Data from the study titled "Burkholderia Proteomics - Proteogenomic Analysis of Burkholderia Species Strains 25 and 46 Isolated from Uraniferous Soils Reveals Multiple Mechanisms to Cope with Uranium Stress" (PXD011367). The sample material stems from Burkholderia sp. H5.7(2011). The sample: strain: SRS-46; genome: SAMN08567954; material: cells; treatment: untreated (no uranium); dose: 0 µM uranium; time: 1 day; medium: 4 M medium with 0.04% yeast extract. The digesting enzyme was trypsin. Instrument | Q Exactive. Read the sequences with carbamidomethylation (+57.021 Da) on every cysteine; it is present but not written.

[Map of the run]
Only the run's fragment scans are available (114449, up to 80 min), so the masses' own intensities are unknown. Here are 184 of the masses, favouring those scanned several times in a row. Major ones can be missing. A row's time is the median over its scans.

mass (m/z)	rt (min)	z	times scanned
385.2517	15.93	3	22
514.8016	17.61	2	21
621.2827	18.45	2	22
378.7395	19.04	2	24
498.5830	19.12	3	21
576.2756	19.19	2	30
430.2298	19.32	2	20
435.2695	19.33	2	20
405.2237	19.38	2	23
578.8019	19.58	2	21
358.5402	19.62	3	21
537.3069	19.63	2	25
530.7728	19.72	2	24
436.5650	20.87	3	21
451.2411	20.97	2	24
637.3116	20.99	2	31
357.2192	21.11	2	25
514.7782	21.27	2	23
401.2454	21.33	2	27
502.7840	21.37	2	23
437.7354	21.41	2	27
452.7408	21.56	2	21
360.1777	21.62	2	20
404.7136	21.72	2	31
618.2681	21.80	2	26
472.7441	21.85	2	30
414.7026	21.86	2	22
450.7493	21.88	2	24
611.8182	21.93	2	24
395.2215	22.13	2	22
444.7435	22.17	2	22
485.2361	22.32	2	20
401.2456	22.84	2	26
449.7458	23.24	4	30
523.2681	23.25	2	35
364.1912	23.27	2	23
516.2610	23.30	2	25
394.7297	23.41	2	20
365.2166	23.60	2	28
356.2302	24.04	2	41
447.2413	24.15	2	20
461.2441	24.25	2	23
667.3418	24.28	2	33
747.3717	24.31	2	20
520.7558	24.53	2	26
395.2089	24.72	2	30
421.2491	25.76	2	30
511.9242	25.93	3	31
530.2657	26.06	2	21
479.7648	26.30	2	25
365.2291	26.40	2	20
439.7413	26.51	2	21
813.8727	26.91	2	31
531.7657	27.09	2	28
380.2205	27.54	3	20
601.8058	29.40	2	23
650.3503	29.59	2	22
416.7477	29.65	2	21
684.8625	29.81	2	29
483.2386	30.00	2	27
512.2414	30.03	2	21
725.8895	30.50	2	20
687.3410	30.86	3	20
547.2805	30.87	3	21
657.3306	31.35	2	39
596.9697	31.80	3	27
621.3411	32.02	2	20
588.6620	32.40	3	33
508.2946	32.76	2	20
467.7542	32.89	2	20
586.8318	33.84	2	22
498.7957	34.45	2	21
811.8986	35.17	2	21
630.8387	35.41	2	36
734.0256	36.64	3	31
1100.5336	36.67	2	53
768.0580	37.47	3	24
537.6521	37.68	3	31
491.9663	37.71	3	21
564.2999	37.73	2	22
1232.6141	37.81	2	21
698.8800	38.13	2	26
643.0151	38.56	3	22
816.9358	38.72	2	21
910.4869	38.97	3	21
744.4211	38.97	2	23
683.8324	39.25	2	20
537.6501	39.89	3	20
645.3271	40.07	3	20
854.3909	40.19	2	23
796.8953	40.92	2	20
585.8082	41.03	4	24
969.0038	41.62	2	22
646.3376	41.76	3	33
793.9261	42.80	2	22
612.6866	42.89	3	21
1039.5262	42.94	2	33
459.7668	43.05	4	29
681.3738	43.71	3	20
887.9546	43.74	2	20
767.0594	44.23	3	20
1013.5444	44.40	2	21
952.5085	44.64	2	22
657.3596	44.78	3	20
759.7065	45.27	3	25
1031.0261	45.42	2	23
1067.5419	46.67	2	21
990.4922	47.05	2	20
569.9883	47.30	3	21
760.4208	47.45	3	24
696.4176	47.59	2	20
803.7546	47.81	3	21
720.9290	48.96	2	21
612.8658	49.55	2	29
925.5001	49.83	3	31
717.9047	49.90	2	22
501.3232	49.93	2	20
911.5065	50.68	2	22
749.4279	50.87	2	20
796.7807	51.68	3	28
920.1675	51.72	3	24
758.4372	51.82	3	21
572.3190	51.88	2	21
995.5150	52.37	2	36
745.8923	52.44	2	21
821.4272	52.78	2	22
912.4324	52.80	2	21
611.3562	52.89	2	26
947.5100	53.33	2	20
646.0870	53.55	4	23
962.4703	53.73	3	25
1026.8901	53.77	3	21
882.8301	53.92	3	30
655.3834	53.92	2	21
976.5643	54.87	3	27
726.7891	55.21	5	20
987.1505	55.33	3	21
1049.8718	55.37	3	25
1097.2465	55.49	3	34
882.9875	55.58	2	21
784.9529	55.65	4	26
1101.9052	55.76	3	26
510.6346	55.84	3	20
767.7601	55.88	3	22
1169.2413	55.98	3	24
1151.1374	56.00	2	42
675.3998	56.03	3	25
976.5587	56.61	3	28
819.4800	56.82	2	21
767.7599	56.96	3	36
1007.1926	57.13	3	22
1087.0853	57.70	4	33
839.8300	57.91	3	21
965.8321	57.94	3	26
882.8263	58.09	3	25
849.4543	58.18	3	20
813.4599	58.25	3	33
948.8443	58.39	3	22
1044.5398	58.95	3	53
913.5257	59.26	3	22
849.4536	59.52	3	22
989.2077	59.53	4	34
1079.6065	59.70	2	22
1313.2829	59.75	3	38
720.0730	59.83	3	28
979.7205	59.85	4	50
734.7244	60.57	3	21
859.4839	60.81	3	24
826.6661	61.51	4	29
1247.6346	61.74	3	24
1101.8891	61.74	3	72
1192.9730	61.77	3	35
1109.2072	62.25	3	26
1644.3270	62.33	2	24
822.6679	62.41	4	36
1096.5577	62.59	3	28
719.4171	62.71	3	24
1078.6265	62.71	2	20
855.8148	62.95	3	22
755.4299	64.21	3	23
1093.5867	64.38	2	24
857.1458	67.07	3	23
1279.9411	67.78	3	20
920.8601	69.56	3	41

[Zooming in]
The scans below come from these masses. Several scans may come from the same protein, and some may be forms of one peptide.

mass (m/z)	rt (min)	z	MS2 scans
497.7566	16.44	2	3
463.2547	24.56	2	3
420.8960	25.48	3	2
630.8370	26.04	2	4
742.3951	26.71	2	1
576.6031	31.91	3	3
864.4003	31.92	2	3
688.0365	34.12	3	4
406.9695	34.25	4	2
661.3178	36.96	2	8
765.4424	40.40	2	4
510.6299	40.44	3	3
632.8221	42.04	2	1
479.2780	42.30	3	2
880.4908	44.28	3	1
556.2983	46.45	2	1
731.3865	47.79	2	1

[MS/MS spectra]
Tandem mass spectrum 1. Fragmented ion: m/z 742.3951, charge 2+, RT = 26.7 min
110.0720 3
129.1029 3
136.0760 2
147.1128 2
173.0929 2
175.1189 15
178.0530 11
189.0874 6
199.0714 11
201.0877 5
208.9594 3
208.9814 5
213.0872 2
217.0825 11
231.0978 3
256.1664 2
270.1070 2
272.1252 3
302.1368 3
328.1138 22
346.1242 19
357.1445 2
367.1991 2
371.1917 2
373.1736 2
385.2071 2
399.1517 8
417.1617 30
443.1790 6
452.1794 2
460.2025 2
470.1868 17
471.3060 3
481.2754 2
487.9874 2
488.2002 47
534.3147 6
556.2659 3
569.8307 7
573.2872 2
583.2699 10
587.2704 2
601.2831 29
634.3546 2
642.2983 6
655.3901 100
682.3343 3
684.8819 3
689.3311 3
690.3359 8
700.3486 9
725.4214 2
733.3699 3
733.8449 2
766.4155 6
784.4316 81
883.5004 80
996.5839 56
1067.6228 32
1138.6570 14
Fragment annotation:
y1 +R	175.1189
y4 +PAK	471.3060
y6 +PS	655.3901
y7 +E	784.4316
y8 +V	883.5004
y9 +L	996.5839
y10 +A	1067.6228
y10(2+)	534.3147
y11 +A	1138.6570
y11(2+)	569.8307
y12(2+) +E	634.3546
y13(2+) +T	684.8819
b2 +DT	217.0825
b3 +E	346.1242
b4 +A	417.1617
b5 +A	488.2002
b6 +L	601.2831
b7 +V	700.3486
y7-H2O	766.4155
b2-H2O	199.0714
b3-H2O	328.1138
b4-H2O	399.1517
b5-H2O	470.1868
b6-H2O	583.2699
b7-H2O	682.3343
a2	189.0874
a5	460.2025
a6	573.2872
int EA-CO	173.0929
int EA	201.0877
int TE-H2O	213.0872
int TE	231.0978
int AAL	256.1664
int EAA	272.1252
int TEA	302.1368
int TEAA	373.1736
int EAAL	385.2071
int PSPAK	481.2754
Best candidate: DTEAALVEPSPAKR - 99%
Protein: ABC transporter substrate-binding protein (VL15_18530, A0A0J5WVD3, Burkholderia cepacia)

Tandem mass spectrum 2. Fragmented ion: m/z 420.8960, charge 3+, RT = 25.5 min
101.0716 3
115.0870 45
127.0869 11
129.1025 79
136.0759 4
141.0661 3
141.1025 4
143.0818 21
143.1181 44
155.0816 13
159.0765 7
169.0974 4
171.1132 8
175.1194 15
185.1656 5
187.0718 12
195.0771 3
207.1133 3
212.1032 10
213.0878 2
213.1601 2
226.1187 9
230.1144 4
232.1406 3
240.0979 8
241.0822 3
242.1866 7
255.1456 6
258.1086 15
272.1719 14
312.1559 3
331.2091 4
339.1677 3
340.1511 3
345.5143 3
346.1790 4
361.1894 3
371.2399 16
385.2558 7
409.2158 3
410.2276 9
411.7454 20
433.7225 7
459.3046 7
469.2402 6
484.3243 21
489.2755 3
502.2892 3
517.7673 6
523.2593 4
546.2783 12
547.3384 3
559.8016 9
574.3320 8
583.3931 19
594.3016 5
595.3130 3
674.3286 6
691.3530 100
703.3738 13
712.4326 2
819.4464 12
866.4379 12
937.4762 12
Fragment annotation:
y1 +R	175.1194
y3 +SF	409.2158
y4 +N	523.2593
y5 +A	594.3016
y6 +P	691.3530
y6(2+)	346.1790
y7 +K	819.4464
y7(2+)	410.2276
y9(2+) +AL	502.2892
y10(2+) +D	559.8016
y11(2+) +A	595.3130
b2 +AA	143.0818
b3 +D	258.1086
y6-NH3	674.3286
b3-H2O	240.0979
a2	115.0870
a3	230.1144
Best candidate: AADALKPANSFR - 99%
Protein: 2-isopropylmalate synthase (leuA, A0A0J5WR82, Burkholderia cepacia)
Probably co-isolated: QEVIVPR [z=2] - y2 272.1719, y3 371.2399, y4 484.3243, y5 583.3931, y6 712.4326

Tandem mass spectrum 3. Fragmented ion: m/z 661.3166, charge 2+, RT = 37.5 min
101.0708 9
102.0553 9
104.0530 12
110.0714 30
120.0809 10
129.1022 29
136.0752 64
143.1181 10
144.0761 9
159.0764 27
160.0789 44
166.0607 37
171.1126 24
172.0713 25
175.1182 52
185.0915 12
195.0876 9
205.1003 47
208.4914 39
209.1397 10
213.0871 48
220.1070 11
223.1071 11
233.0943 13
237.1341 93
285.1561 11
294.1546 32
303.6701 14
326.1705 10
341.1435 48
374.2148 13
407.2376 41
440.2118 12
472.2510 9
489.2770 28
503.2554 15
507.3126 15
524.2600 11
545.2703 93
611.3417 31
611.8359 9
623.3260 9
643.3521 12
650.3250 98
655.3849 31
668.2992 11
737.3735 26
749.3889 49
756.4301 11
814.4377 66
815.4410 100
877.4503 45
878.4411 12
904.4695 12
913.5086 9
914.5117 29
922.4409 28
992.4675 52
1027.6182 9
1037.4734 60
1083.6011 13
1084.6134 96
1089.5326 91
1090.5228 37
Fragment annotation:
y1 +R	175.1182
y3 +QA	374.2148
y4 +E	503.2554
y5 +F	650.3250
y6 +V	749.3889
y7 +Q	877.4503
y8 +D	992.4675
y9 +P	1089.5326
y9(2+)	545.2703
b2 +MT	233.0943
a2	205.1003
int PDQ	341.1435
int PDQV	440.2118
imm(Q)	101.0708
imm(E)	102.0553
imm(M)	104.0530
imm(F)	120.0809
Best candidate: MTPDQVFEQAR - 99%
Protein: 2-isopropylmalate synthase (leuA, A0A0J5WR82, Burkholderia cepacia)

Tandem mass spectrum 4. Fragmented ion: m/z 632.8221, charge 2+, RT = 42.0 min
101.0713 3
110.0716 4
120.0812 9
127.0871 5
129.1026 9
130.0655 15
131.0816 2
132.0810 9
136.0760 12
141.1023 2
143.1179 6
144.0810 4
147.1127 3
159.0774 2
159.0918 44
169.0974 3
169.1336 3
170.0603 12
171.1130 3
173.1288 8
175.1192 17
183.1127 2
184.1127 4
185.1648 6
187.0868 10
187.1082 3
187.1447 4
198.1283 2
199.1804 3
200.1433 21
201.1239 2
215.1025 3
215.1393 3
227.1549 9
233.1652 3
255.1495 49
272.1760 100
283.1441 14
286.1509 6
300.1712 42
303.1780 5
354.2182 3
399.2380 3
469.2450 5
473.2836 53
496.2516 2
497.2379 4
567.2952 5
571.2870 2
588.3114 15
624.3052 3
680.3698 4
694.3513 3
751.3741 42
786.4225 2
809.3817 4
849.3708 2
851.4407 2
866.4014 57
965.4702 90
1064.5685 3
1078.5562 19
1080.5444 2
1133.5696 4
Fragment annotation:
y1 +R	175.1192
y2 +Q	303.1780
y4 +GI	473.2836
y5 +D	588.3114
y6 +Y	751.3741
y7 +D	866.4014
y8 +V	965.4702
y9 +L	1078.5562
b2 +WL	300.1712
b3 +V	399.2380
b7	849.3708
y2-NH3	286.1509
y5-NH3	571.2870
b4-H2O	496.2516
a2	272.1760
prec-NH3(2+)	624.3052
int GI-CO	143.1179
int GI	171.1130
int VD-CO	187.1082
int VD	215.1025
imm(Q)	101.0713
imm(Y)	136.0760
imm(W)	159.0918
Best candidate: WLVDYDGIQR - 99%
Protein: ABC transporter substrate-binding protein (VL15_18530, A0A0J5WVD3, Burkholderia cepacia)

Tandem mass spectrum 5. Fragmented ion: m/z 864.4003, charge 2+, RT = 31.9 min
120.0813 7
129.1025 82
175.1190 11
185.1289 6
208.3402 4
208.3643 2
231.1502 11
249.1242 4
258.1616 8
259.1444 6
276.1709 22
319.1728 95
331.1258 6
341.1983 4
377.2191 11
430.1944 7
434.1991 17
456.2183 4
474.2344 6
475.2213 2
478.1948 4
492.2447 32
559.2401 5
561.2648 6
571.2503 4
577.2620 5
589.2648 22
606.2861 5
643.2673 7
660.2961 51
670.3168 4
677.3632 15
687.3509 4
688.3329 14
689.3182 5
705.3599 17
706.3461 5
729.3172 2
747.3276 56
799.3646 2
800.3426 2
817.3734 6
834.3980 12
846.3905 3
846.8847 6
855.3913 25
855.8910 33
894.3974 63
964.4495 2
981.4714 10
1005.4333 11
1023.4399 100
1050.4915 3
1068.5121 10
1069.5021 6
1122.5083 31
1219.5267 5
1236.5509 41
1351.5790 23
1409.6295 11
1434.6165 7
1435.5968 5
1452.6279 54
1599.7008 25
Fragment annotation:
y1 +R	175.1190
y3 +GS	319.1728
y4 +D	434.1991
y6 +PE	660.2961
y7 +S	747.3276
y8 +F	894.3974
y9 +E	1023.4399
y10 +V	1122.5083
y11 +N	1236.5509
y12 +D	1351.5790
y13 +T	1452.6279
y14 +F	1599.7008
b2 +KF	276.1709
b3 +T	377.2191
b4 +D	492.2447
b5 +N	606.2861
b6 +V	705.3599
b7 +E	834.3980
b8 +F	981.4714
b9 +S	1068.5121
b12 +PED	1409.6295
y6-NH3	643.2673
y7-H2O	729.3172
y9-H2O	1005.4333
y11-NH3	1219.5267
y13-H2O	1434.6165
y13-NH3	1435.5968
b2-H2O	258.1616
b2-NH3	259.1444
b4-H2O	474.2344
b4-NH3	475.2213
b5-NH3	589.2648
b6-H2O	687.3509
b6-NH3	688.3329
b7-NH3	817.3734
b8-NH3	964.4495
b9-H2O	1050.4915
a6	677.3632
prec-H2O(2+)	855.3913
prec-NH3(2+)	855.8910
int FT	249.1242
int TDN	331.1258
int TDNV	430.1944
int FTDN	478.1948
imm(F)	120.0813
Best candidate: KFTDNVEFSPEDGSR - 99%
Protein: 2-isopropylmalate synthase (leuA, A0A0J5WR82, Burkholderia cepacia)

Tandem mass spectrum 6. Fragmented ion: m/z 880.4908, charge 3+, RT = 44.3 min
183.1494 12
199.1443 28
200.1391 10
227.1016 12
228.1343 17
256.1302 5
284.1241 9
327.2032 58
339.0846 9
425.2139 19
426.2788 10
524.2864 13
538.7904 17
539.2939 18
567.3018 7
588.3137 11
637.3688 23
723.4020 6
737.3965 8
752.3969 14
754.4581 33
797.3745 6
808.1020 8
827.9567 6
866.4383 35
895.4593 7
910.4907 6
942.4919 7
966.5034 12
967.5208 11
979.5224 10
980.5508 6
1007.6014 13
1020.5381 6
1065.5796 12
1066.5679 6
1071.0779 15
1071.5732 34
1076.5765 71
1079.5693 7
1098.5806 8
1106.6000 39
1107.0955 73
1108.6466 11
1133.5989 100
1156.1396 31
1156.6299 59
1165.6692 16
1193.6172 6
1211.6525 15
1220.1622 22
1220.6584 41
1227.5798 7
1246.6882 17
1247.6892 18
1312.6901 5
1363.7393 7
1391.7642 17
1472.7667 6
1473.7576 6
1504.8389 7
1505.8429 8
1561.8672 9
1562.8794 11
Fragment annotation:
y3 +SYR	425.2139
y4 +V	524.2864
y5 +L	637.3688
y6 +D	752.3969
y7 +N	866.4383
y8 +I	979.5224
y9 +P	1076.5765
y9(2+)	538.7904
y10 +G	1133.5989
y10(2+)	567.3018
y11 +I	1246.6882
y13 +PE	1472.7667
b2 +VV	199.1443
b3 +Q	327.2032
b7	754.4581
y21-H2O(2+)	1098.5806
int VQ-CO	200.1391
int PE	227.1016
int VQ	228.1343
int PGT	256.1302
int GPE	284.1241
y9(2+) 13C	539.2939
y11 13C	1247.6892
y13 13C	1473.7576
Best candidate: VVQVATRPGTTGPEIGPINDLVSYR - 90%
Protein: ABC transporter substrate-binding protein (VL15_18530, A0A0J5WVD3, Burkholderia cepacia)

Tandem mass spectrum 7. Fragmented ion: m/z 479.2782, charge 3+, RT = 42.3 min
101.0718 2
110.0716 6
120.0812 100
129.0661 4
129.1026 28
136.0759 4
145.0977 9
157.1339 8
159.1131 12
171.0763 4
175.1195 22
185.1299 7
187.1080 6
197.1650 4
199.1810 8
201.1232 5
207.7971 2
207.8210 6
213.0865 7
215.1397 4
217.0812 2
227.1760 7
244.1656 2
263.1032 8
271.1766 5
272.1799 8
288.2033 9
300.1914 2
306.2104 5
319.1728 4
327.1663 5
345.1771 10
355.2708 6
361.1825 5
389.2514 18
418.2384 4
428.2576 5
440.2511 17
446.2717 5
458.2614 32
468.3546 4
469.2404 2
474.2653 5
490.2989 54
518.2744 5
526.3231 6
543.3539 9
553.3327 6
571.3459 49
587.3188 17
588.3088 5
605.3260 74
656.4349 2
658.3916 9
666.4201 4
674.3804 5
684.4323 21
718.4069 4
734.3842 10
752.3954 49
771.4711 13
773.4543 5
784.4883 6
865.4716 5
Fragment annotation:
y1 +R	175.1195
y2 +L	288.2033
y3 +T	389.2514
y4 +T	490.2989
y5 +D	605.3260
y6 +F	752.3954
y7 +I	865.4716
b2 +TD	217.0812
b3 +K	345.1771
b4 +L	458.2614
b5 +I	571.3459
b6 +I	684.4323
y2-NH3	271.1766
y5-H2O	587.3188
y6-H2O	734.3842
b3-H2O	327.1663
b4-H2O	440.2511
b5-H2O	553.3327
b6-H2O	666.4201
a5	543.3539
a6	656.4349
prec(2+)	718.4069
int LI-CO	199.1810
int TL	215.1397
int LI	227.1760
int FD	263.1032
int KLI	355.2708
int KLII	468.3546
imm(F)	120.0812
Best candidate: TDKLIIFDTTLR - 99%
Protein: 2-isopropylmalate synthase (leuA, A0A0J5WR82, Burkholderia cepacia)

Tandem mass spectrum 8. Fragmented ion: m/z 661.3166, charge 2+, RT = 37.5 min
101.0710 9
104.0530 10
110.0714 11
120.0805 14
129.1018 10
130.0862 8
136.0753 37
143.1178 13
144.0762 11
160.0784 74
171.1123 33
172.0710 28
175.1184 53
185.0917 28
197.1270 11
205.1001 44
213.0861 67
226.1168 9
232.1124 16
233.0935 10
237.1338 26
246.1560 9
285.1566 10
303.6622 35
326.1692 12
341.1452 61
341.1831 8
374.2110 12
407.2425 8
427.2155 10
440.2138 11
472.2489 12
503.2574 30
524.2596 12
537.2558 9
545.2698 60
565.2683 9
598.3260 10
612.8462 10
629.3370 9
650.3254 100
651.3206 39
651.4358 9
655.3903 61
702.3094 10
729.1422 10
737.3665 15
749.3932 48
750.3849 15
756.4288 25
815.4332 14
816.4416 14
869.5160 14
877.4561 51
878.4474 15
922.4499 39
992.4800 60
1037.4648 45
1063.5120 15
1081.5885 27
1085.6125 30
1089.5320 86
The same precursor as scan 3 and at about the same time. Recurring here: scan 3's y3, y4, y5, y6, y7, y8, y9 and y9(2+).
Fragment annotation:
y1 +R	175.1184
y2 +A	246.1560
y3 +Q	374.2110
y4 +E	503.2574
y5 +F	650.3254
y6 +V	749.3932
y7 +Q	877.4561
y8 +D	992.4800
y9 +P	1089.5320
y9(2+)	545.2698
b2 +MT	233.0935
a2	205.1001
int PDQ	341.1452
int PDQV	440.2138
imm(Q)	101.0710
imm(M)	104.0530
imm(F)	120.0805
Best candidate: MTPDQVFEQAR - 99%
Protein: 2-isopropylmalate synthase (leuA, A0A0J5WR82, Burkholderia cepacia)

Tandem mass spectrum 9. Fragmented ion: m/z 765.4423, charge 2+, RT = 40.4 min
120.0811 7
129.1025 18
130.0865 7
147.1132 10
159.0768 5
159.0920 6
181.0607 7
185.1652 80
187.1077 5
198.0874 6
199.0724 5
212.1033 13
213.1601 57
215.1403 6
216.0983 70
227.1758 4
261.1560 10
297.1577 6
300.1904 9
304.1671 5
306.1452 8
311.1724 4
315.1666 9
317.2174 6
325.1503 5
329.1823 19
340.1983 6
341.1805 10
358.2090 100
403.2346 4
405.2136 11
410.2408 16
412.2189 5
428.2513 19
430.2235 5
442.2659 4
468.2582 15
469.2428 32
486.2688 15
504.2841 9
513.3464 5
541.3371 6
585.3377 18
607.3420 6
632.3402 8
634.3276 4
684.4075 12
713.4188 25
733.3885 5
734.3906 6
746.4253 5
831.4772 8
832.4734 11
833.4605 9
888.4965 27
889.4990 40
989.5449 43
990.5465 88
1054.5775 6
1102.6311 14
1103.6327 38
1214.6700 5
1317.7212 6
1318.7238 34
Fragment annotation:
y1 +K	147.1132
y2 +N	261.1560
y3 +P	358.2090
y4 +Q	486.2688
y5 +V	585.3377
y6 +V	684.4075
y7 +F	831.4772
y8 +G	888.4965
y9 +T	989.5449
y10 +I	1102.6311
y12 +SQ	1317.7212
b2 +LV	213.1601
b3 +S	300.1904
b4 +Q	428.2513
b5 +I	541.3371
y1-H2O	129.1025
y1-NH3	130.0865
y3-H2O	340.1983
y3-NH3	341.1805
y4-H2O	468.2582
y4-NH3	469.2428
b4-H2O	410.2408
a2	185.1652
int TG	159.0768
int VS	187.1077
int SQ-H2O	198.0874
int PN	212.1033
int IT	215.1403
int SQ	216.0983
int VSQ-H2O	297.1577
int GFV	304.1671
int TGF	306.1452
int SQI-H2O	311.1724
int VSQ	315.1666
int SQI	329.1823
int GFVV	403.2346
int TGFV	405.2136
imm(F)	120.0811
Best candidate: LVSQITGFVVQPNK - 99%
Protein: 2-isopropylmalate synthase (leuA, A0A0J5WR82, Burkholderia cepacia)

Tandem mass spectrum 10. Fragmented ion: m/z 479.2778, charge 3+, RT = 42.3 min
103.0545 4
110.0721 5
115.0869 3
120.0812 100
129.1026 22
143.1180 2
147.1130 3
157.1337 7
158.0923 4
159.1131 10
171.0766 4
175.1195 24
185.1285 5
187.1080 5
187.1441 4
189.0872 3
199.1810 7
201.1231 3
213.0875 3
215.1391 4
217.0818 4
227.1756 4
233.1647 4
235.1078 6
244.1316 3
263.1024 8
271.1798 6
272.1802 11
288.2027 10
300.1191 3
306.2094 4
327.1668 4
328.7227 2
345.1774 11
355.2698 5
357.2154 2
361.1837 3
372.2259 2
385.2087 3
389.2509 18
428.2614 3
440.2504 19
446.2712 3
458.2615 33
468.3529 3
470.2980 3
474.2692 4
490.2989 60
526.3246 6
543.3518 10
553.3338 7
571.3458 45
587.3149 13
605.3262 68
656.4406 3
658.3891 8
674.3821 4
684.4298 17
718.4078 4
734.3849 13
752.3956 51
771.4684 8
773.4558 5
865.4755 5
The same precursor as scan 7 and at about the same time. Recurring here: that scan's b6, y1, y2, y3, y4, y5, y6 and y7.
Fragment annotation:
y1 +R	175.1195
y2 +L	288.2027
y3 +T	389.2509
y4 +T	490.2989
y5 +D	605.3262
y6 +F	752.3956
y7 +I	865.4755
b2 +TD	217.0818
b3 +K	345.1774
b4 +L	458.2615
b5 +I	571.3458
b6 +I	684.4298
y1-NH3	158.0923
y2-NH3	271.1798
y3-NH3	372.2259
y5-H2O	587.3149
y6-H2O	734.3849
b3-H2O	327.1668
b4-H2O	440.2504
b5-H2O	553.3338
a2	189.0872
a5	543.3518
prec(2+)	718.4078
int TL-CO	187.1441
int LI-CO	199.1810
int TL	215.1391
int LI	227.1756
int FD-CO	235.1078
int DK	244.1316
int FD	263.1024
int KLI	355.2698
int DKL	357.2154
int KLII	468.3529
int DKLI	470.2980
imm(F)	120.0812
Best candidate: TDKLIIFDTTLR - 99%
Protein: 2-isopropylmalate synthase (leuA, A0A0J5WR82, Burkholderia cepacia)

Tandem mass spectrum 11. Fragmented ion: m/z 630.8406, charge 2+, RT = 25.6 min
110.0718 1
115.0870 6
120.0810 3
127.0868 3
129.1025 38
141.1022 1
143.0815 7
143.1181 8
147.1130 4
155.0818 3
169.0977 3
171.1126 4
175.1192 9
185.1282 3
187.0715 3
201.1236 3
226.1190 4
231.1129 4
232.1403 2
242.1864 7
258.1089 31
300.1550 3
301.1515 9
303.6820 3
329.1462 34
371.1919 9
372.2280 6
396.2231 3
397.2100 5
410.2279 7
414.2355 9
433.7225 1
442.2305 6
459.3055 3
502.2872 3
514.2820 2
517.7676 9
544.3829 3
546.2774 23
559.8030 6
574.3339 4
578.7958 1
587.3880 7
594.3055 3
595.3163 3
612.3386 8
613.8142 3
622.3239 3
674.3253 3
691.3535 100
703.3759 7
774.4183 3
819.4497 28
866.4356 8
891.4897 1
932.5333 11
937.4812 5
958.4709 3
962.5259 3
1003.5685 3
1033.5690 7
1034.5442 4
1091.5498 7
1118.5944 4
Same neutral mass as scan 2, in a different charge state and at about the same time. Shared peaks include scan 2's y1, y5, y6, y7, y7(2+), y9(2+), y10(2+) and y11(2+).
Fragment annotation:
y1 +R	175.1192
y5	594.3055
y6 +P	691.3535
y7 +K	819.4497
y7(2+)	410.2279
y8 +L	932.5333
y9 +A	1003.5685
y9(2+)	502.2872
y10 +D	1118.5944
y10(2+)	559.8030
y11(2+) +A	595.3163
b2 +AA	143.0815
b3 +D	258.1089
b4 +A	329.1462
b5 +L	442.2305
y6-NH3	674.3253
a2	115.0870
a4	301.1515
a5	414.2355
prec-NH3(2+)	622.3239
int PA-CO	141.1022
int PA	169.0977
int AL	185.1282
int AD	187.0715
int LK	242.1864
int DAL	300.1550
int ADAL	371.1919
imm(F)	120.0810
Best candidate: AADALKPANSFR - 99%
Protein: 2-isopropylmalate synthase (leuA, A0A0J5WR82, Burkholderia cepacia)
Probably co-isolated: GIGPAYEDKVGR [z=2] - b2 171.1126, y2 232.1403, b5 396.2231, y4 459.3055, y5 574.3339, y6 703.3759, y7 866.4356, y8 937.4812, y10 1091.5498

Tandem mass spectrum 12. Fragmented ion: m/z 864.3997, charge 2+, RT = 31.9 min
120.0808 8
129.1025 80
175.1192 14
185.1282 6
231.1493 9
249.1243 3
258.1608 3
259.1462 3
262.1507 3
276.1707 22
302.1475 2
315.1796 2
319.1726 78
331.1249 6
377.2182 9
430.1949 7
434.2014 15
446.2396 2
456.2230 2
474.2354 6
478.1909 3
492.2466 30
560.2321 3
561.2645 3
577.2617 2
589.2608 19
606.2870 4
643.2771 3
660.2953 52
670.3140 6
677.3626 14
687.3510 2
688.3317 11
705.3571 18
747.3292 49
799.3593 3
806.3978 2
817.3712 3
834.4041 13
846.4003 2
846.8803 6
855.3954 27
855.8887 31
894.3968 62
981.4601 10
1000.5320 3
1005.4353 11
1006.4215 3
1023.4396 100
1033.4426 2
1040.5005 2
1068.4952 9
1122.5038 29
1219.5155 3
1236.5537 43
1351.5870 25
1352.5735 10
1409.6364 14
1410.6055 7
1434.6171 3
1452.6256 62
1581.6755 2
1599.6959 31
The same precursor as scan 5 and at about the same time. Shared peaks include that scan's y7, y8, y9, y10, y11, y12, y13 and y14.
Fragment annotation:
y1 +R	175.1192
y2 +S	262.1507
y3 +G	319.1726
y4 +D	434.2014
y6 +PE	660.2953
y7 +S	747.3292
y8 +F	894.3968
y9 +E	1023.4396
y10 +V	1122.5038
y11 +N	1236.5537
y12 +D	1351.5870
y13 +T	1452.6256
y14 +F	1599.6959
b2 +KF	276.1707
b3 +T	377.2182
b4 +D	492.2466
b5 +N	606.2870
b6 +V	705.3571
b7 +E	834.4041
b8 +F	981.4601
b9 +S	1068.4952
b12 +PED	1409.6364
y3-NH3	302.1475
y6-NH3	643.2771
y9-H2O	1005.4353
y9-NH3	1006.4215
y11-NH3	1219.5155
y13-H2O	1434.6171
y14-H2O	1581.6755
b2-H2O	258.1608
b2-NH3	259.1462
b4-H2O	474.2354
b5-NH3	589.2608
b6-H2O	687.3510
b6-NH3	688.3317
b7-NH3	817.3712
a6	677.3626
a9	1040.5005
prec-H2O(2+)	855.3954
prec-NH3(2+)	855.8887
int FT	249.1243
int TDN	331.1249
int TDNV	430.1949
int FTDN	478.1909
imm(F)	120.0808
Best candidate: KFTDNVEFSPEDGSR - 99%
Protein: 2-isopropylmalate synthase (leuA, A0A0J5WR82, Burkholderia cepacia)

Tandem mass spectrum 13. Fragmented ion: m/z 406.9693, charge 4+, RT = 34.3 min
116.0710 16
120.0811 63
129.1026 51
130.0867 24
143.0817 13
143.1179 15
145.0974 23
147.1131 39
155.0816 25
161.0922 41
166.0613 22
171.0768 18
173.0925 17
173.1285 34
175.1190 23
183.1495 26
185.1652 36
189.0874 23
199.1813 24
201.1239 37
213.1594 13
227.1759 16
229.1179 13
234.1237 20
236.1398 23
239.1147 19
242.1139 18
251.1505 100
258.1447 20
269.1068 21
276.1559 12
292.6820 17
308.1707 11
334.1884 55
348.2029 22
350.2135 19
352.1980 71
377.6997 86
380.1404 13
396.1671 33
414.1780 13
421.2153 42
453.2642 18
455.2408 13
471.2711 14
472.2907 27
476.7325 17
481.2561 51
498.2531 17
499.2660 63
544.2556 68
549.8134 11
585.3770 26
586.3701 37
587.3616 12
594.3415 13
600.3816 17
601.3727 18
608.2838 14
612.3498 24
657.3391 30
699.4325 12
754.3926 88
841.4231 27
Fragment annotation:
y1 +K	147.1131
y2 +E	276.1559
y4 +HM	544.2556
y5 +L	657.3391
y6 +P	754.3926
y6(2+)	377.6997
y7 +S	841.4231
y7(2+)	421.2153
b2 +IH	251.1505
b3 +T	352.1980
b4 +F	499.2660
b5 +I	612.3498
y1-H2O	129.1026
y1-NH3	130.0867
y2-H2O	258.1447
y9-H2O(2+)	498.2531
b3-H2O	334.1884
b4-H2O	481.2561
b5-H2O	594.3415
a4	471.2711
int AT-CO	145.0974
int AT-H2O	155.0816
int TS-CO	161.0922
int TS-H2O	171.0768
int AT	173.0925
int TS	189.0874
int HT	239.1147
int HM	269.1068
int PLH	348.2029
int PLHME	608.2838
imm(F)	120.0811
Best candidate: IHTFIATSPLHMEK - 99%
Protein: 2-isopropylmalate synthase (leuA, A0A0J5WR82, Burkholderia cepacia)

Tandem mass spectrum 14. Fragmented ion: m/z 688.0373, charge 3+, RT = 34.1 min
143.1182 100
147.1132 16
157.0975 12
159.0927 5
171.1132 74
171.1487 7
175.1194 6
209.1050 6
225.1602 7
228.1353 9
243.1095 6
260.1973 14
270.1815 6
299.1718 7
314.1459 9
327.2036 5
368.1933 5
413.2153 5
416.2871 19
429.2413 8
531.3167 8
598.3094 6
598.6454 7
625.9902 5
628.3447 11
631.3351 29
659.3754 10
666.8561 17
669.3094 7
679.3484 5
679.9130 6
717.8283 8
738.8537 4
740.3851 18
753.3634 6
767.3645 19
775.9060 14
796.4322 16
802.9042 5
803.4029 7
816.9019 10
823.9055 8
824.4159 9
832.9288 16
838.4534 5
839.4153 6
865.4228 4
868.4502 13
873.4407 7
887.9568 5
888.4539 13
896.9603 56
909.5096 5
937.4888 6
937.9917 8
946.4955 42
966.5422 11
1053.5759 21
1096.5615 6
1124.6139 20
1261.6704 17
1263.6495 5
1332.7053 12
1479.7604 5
Fragment annotation:
y1 +K	147.1132
y2 +L	260.1973
y4 +GV	416.2871
y5 +D	531.3167
y6 +Q	659.3754
y7 +H	796.4322
y8 +I	909.5096
y9 +G	966.5422
y10 +S	1053.5759
y11 +A	1124.6139
y12 +H	1261.6704
y12(2+)	631.3351
y13 +A	1332.7053
y13(2+)	666.8561
y14 +F	1479.7604
y14(2+)	740.3851
y15(2+) +A	775.9060
y16(2+) +N	832.9288
y17(2+) +A	868.4502
y18(2+) +G	896.9603
y18(3+)	598.3094
y19(2+) +V	946.4955
b2 +AV	171.1132
b3 +V	270.1815
b4 +G	327.2036
b12	1096.5615
b17(2+)	823.9055
y16-NH3(2+)	824.4159
y18-H2O(2+)	887.9568
y18-NH3(2+)	888.4539
y19-H2O(2+)	937.4888
y19-NH3(2+)	937.9917
a2	143.1182
int VG	157.0975
int AH	209.1050
int VGA	228.1353
int GAN	243.1095
int GANA	314.1459
y18(3+) 13C	598.6454
Best candidate: AVVGANAFAHASGIHQDGVLK - 99%
Protein: 2-isopropylmalate synthase (leuA, A0A0J5WR82, Burkholderia cepacia)

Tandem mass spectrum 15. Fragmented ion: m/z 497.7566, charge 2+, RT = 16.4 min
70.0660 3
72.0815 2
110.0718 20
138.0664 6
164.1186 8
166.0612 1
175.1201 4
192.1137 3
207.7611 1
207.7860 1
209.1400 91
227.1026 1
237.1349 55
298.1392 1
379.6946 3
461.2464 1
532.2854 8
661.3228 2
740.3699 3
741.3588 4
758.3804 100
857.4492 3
Fragment annotation:
y1 +R	175.1201
y4 +ASQ	461.2464
y5 +A	532.2854
y6 +E	661.3228
y7 +P	758.3804
y7(2+)	379.6946
y8 +V	857.4492
b2 +HV	237.1349
y7-H2O	740.3699
y7-NH3	741.3588
a2	209.1400
int PE	227.1026
int PEA	298.1392
imm(P)	70.0660
imm(V)	72.0815
imm(H)	110.0718
Best candidate: HVPEAASQR - 85%; or something unlisted - 15%

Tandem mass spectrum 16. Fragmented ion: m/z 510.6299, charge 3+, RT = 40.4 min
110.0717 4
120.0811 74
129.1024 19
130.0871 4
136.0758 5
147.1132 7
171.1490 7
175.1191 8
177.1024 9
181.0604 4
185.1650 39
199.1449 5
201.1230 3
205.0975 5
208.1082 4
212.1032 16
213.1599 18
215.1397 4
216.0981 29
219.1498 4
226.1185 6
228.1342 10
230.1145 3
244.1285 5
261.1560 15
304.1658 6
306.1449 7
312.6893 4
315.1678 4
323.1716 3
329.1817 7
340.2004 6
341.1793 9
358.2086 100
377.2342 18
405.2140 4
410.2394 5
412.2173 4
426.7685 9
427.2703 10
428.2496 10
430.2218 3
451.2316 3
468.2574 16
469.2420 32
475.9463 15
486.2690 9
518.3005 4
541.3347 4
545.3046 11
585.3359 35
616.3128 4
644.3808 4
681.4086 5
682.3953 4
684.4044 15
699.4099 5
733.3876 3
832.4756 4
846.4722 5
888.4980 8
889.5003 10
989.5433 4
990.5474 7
Same neutral mass as scan 9, at another charge and at about the same time. Shared peaks include that scan's y1, y2, y3, y4, y5, y6, y8 and y9.
Fragment annotation:
y1 +K	147.1132
y2 +N	261.1560
y3 +P	358.2086
y4 +Q	486.2690
y5 +V	585.3359
y6 +V	684.4044
y8 +GF	888.4980
y9 +T	989.5433
b2 +LV	213.1599
b4 +SQ	428.2496
b5 +I	541.3347
b7 +TG	699.4099
b8 +F	846.4722
y1-H2O	129.1024
y1-NH3	130.0871
y2-NH3	244.1285
y3-H2O	340.2004
y3-NH3	341.1793
y4-H2O	468.2574
y4-NH3	469.2420
b4-H2O	410.2394
a2	185.1650
int VV-CO	171.1490
int GF-CO	177.1024
int VV	199.1449
int GF	205.0975
int PN	212.1032
int IT	215.1397
int SQ	216.0981
int QP	226.1185
int VQ	228.1342
int GFV	304.1658
int TGF	306.1449
int VSQ	315.1678
int SQI	329.1817
int TGFV	405.2140
imm(F)	120.0811
Best candidate: LVSQITGFVVQPNK - 99%
Protein: 2-isopropylmalate synthase (leuA, A0A0J5WR82, Burkholderia cepacia)

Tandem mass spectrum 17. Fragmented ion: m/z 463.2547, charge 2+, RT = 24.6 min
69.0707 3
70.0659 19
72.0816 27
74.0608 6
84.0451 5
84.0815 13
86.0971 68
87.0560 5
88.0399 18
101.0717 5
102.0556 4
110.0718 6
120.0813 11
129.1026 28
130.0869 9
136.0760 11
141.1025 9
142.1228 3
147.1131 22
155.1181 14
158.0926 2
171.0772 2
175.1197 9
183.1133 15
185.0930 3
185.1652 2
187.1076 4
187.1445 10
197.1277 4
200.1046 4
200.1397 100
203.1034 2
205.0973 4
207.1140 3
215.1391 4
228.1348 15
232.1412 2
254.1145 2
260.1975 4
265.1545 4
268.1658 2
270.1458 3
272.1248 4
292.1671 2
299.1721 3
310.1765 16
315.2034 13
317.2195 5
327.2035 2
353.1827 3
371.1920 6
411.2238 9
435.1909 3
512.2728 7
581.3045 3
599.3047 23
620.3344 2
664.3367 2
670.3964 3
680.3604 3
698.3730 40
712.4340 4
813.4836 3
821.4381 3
Fragment annotation:
y1 +K	147.1131
y2 +Y	310.1765
y3 +T	411.2238
y4 +T	512.2728
y5 +S	599.3047
y6 +V	698.3730
b2 +NI	228.1348
b3 +V	327.2035
y1-H2O	129.1026
y1-NH3	130.0869
y2-H2O	292.1671
y6-H2O	680.3604
a1	87.0560
a2	200.1397
int TT-H2O	185.0930
int VS	187.1076
int TT	203.1034
imm(V)	72.0816
imm(T)	74.0608
imm(K-NH3)	84.0815
imm(L/I)	86.0971
imm(Y)	136.0760
Best candidate: NIVSTTYK - 99%
Protein: ABC transporter substrate-binding protein (VL15_18530, A0A0J5WVD3, Burkholderia cepacia)

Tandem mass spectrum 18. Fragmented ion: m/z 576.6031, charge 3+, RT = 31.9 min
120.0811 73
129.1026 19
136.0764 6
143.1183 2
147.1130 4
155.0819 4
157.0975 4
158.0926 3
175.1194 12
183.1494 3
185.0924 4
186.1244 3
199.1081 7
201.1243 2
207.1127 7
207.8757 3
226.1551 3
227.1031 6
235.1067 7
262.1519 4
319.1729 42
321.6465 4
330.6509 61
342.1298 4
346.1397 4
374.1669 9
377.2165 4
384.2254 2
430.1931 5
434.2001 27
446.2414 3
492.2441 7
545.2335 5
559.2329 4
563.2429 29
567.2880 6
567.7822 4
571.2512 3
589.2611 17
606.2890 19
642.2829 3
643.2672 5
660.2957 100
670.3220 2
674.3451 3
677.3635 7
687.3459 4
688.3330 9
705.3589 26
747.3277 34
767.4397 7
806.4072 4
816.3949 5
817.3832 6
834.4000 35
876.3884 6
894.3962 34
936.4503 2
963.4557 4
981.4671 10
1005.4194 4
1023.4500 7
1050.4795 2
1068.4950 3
The same neutral mass as scan 5, in a different charge state and at about the same time. Recurring here: scan 5's b8, b9, y1, y3, y4, y6, y7 and y8.
Fragment annotation:
y1 +R	175.1194
y2 +S	262.1519
y3 +G	319.1729
y4 +D	434.2001
y5 +E	563.2429
y6 +P	660.2957
y6(2+)	330.6509
y7 +S	747.3277
y7(2+)	374.1669
y8 +F	894.3962
b3 +KFT	377.2165
b4 +D	492.2441
b5 +N	606.2890
b6 +V	705.3589
b7 +E	834.4000
b8 +F	981.4671
b9 +S	1068.4950
y1-NH3	158.0926
y5-H2O	545.2335
y6-H2O	642.2829
y6-NH3	643.2672
y6-H2O(2+)	321.6465
y8-H2O	876.3884
y9-H2O	1005.4194
b5-NH3	589.2611
b6-H2O	687.3459
b6-NH3	688.3330
b7-H2O	816.3949
b8-H2O	963.4557
a6	677.3635
a7	806.4072
int SP-CO	157.0975
int SP	185.0924
int PE-CO	199.1081
int FS-CO	207.1127
int PE	227.1031
int FS	235.1067
int PED	342.1298
int TDNV	430.1931
imm(F)	120.0811
Best candidate: KFTDNVEFSPEDGSR - 99%
Protein: 2-isopropylmalate synthase (leuA, A0A0J5WR82, Burkholderia cepacia)

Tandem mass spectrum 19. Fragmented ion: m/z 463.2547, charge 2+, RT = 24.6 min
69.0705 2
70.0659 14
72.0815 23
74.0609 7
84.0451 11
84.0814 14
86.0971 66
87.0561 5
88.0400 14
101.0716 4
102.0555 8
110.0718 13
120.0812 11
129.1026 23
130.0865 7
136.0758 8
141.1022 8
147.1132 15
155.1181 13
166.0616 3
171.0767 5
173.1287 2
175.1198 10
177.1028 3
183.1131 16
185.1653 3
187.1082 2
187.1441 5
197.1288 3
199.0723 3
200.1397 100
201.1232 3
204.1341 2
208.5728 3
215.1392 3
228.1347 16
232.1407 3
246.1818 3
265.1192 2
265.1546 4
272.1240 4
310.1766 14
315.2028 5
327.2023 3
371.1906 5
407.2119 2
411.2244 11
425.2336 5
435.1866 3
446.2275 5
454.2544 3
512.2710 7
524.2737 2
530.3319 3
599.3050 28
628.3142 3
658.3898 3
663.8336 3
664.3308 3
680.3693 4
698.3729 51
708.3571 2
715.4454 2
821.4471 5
The same precursor as scan 17 and at about the same time. Recurring here: that scan's b2, b3, y1, y2, y3, y4, y5 and y6.
Fragment annotation:
y1 +K	147.1132
y2 +Y	310.1766
y3 +T	411.2244
y4 +T	512.2710
y5 +S	599.3050
y6 +V	698.3729
b2 +NI	228.1347
b3 +V	327.2023
y1-H2O	129.1026
y1-NH3	130.0865
a1	87.0561
a2	200.1397
int VS	187.1082
int TY	265.1192
imm(V)	72.0815
imm(T)	74.0609
imm(K-NH3)	84.0814
imm(L/I)	86.0971
imm(Y)	136.0758
Best candidate: NIVSTTYK - 99%
Protein: ABC transporter substrate-binding protein (VL15_18530, A0A0J5WVD3, Burkholderia cepacia)

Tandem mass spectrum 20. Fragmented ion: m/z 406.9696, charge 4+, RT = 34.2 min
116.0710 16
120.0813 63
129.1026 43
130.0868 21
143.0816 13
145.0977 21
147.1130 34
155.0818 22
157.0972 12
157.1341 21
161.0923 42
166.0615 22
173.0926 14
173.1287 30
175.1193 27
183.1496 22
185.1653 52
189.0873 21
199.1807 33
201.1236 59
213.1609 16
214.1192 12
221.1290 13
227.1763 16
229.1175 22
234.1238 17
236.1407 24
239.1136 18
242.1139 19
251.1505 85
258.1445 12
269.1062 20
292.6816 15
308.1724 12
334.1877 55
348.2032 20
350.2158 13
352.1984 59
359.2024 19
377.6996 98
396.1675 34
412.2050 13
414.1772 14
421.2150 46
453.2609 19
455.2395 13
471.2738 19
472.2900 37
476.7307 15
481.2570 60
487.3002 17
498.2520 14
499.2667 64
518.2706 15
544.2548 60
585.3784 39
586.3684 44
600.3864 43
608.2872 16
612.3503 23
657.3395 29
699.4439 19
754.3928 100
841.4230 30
Same precursor as scan 13 and at about the same time. The peaks in common include that scan's b5, y1, y4, y5, y6, y6(2+), y7 and y7(2+).
Fragment annotation:
y1 +K	147.1130
y4 +HME	544.2548
y5 +L	657.3395
y6 +P	754.3928
y6(2+)	377.6996
y7 +S	841.4230
y7(2+)	421.2150
b2 +IH	251.1505
b3 +T	352.1984
b4 +F	499.2667
b5 +I	612.3503
y1-H2O	129.1026
y1-NH3	130.0868
y2-H2O	258.1445
y9-H2O(2+)	498.2520
b3-H2O	334.1877
b4-H2O	481.2570
a4	471.2738
int AT-CO	145.0977
int AT-H2O	155.0818
int TS-CO	161.0923
int AT	173.0926
int TS	189.0873
int HT	239.1136
int HM	269.1062
int PLH	348.2032
int PLHME	608.2872
imm(F)	120.0813
Best candidate: IHTFIATSPLHMEK - 99%
Protein: 2-isopropylmalate synthase (leuA, A0A0J5WR82, Burkholderia cepacia)

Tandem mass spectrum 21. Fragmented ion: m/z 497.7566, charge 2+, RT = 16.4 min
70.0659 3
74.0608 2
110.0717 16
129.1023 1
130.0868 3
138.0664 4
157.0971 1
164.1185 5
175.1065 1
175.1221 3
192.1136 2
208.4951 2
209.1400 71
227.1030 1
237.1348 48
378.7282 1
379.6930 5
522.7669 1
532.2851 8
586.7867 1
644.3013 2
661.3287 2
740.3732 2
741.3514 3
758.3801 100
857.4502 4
Same precursor as scan 15 and at about the same time. Recurring here: scan 15's b2, y1, y5, y6, y7, y7(2+) and y8.
Fragment annotation:
y1 +R	175.1221
y5	532.2851
y6 +E	661.3287
y7 +P	758.3801
y7(2+)	379.6930
y8 +V	857.4502
b2 +HV	237.1348
y6-NH3	644.3013
y7-H2O	740.3732
y7-NH3	741.3514
a2	209.1400
int PE	227.1030
imm(P)	70.0659
imm(H)	110.0717
Best candidate: HVPEAASQR - 85%; or something unlisted - 15%

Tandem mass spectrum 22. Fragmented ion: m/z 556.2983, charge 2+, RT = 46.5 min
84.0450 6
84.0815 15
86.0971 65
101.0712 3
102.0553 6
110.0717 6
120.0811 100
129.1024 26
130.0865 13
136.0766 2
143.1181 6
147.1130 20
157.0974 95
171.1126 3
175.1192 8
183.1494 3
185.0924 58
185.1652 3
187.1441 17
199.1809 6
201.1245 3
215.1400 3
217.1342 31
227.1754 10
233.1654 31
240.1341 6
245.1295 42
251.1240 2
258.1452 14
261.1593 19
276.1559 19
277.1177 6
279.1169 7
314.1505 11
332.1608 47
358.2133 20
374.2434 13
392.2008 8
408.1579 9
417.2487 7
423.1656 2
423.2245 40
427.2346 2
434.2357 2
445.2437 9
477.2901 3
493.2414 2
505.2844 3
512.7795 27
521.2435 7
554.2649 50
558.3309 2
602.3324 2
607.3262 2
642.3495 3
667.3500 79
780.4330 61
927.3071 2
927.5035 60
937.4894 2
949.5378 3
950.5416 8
Fragment annotation:
y1 +K	147.1130
y2 +E	276.1559
y3 +F	423.2245
y4 +M	554.2649
y5 +I	667.3500
y6 +I	780.4330
y7 +F	927.5035
y8(2+) +P	512.7795
b2 +SP	185.0924
b3 +F	332.1608
b4 +I	445.2437
b5 +I	558.3309
y1-H2O	129.1024
y1-NH3	130.0865
y2-H2O	258.1452
b3-H2O	314.1505
b4-H2O	427.2346
a2	157.0974
a4	417.2487
int II-CO	199.1809
int PF-CO	217.1342
int II	227.1754
int FI-CO	233.1654
int PF	245.1295
int MF-CO	251.1240
int FI	261.1593
int FE	277.1177
int MF	279.1169
int PFI	358.2133
int FII	374.2434
int IMF	392.2008
int MFE	408.1579
int FIIM	505.2844
int IMFE	521.2435
imm(E-H2O)	84.0450
imm(K-NH3)	84.0815
imm(L/I)	86.0971
imm(E)	102.0553
imm(F)	120.0811
Best candidate: SPFIIMFEK - 99%
Protein: ABC transporter substrate-binding protein (VL15_18530, A0A0J5WVD3, Burkholderia cepacia)

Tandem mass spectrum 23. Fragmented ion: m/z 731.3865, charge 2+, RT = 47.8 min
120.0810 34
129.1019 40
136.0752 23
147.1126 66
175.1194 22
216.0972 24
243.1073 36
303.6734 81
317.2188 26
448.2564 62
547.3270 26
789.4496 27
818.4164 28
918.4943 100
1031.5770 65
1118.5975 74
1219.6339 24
Fragment annotation:
y1 +K	147.1126
y3 +AV	317.2188
y4 +M	448.2564
y5 +V	547.3270
y7 +EI	789.4496
y8 +E	918.4943
y9 +L	1031.5770
y10 +S	1118.5975
b3 +AGN	243.1073
y1-H2O	129.1019
int NT	216.0972
Best candidate: AGNTSLEEIVMAVK - 99%
Protein: 2-isopropylmalate synthase (leuA, A0A0J5WR82, Burkholderia cepacia)

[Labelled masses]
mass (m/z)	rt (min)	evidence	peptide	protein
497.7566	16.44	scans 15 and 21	HVPEAASQR	-
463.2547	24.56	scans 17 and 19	NIVSTTYK	ABC transporter substrate-binding protein (A0A0J5WVD3)
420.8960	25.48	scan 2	AADALKPANSFR	leuA
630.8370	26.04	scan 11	AADALKPANSFR	leuA
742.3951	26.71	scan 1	DTEAALVEPSPAKR	ABC transporter substrate-binding protein (A0A0J5WVD3)
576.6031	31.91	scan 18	KFTDNVEFSPEDGSR	leuA
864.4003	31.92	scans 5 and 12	KFTDNVEFSPEDGSR	leuA
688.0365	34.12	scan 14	AVVGANAFAHASGIHQDGVLK	leuA
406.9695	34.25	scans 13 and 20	IHTFIATSPLHMEK	leuA
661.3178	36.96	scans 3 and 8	MTPDQVFEQAR	leuA
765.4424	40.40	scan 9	LVSQITGFVVQPNK	leuA
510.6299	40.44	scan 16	LVSQITGFVVQPNK	leuA
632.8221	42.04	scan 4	WLVDYDGIQR	ABC transporter substrate-binding protein (A0A0J5WVD3)
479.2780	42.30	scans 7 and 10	TDKLIIFDTTLR	leuA
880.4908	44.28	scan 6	VVQVATRPGTTGPEIGPINDLVSYR	ABC transporter substrate-binding protein (A0A0J5WVD3)
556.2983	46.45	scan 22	SPFIIMFEK	ABC transporter substrate-binding protein (A0A0J5WVD3)
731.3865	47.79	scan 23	AGNTSLEEIVMAVK	leuA

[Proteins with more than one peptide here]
- Scans 1, 4, 6, 17, 19 and 22: 5 peptides of ABC transporter substrate-binding protein (VL15_18530, A0A0J5WVD3, Burkholderia cepacia). These scans cover residues 309-326, 464-477 and 492-525 of its 529 residues.
- Scans 2, 3, 5, 7, 8, 9, 10, 11, 12, 13, 14, 16, 18, 20 and 23: 8 peptides of 2-isopropylmalate synthase (leuA, A0A0J5WR82, Burkholderia cepacia). These scans cover residues 2-13, 84-109, 113-123, 131-145, 237-250 and 273-307 of its 514 residues.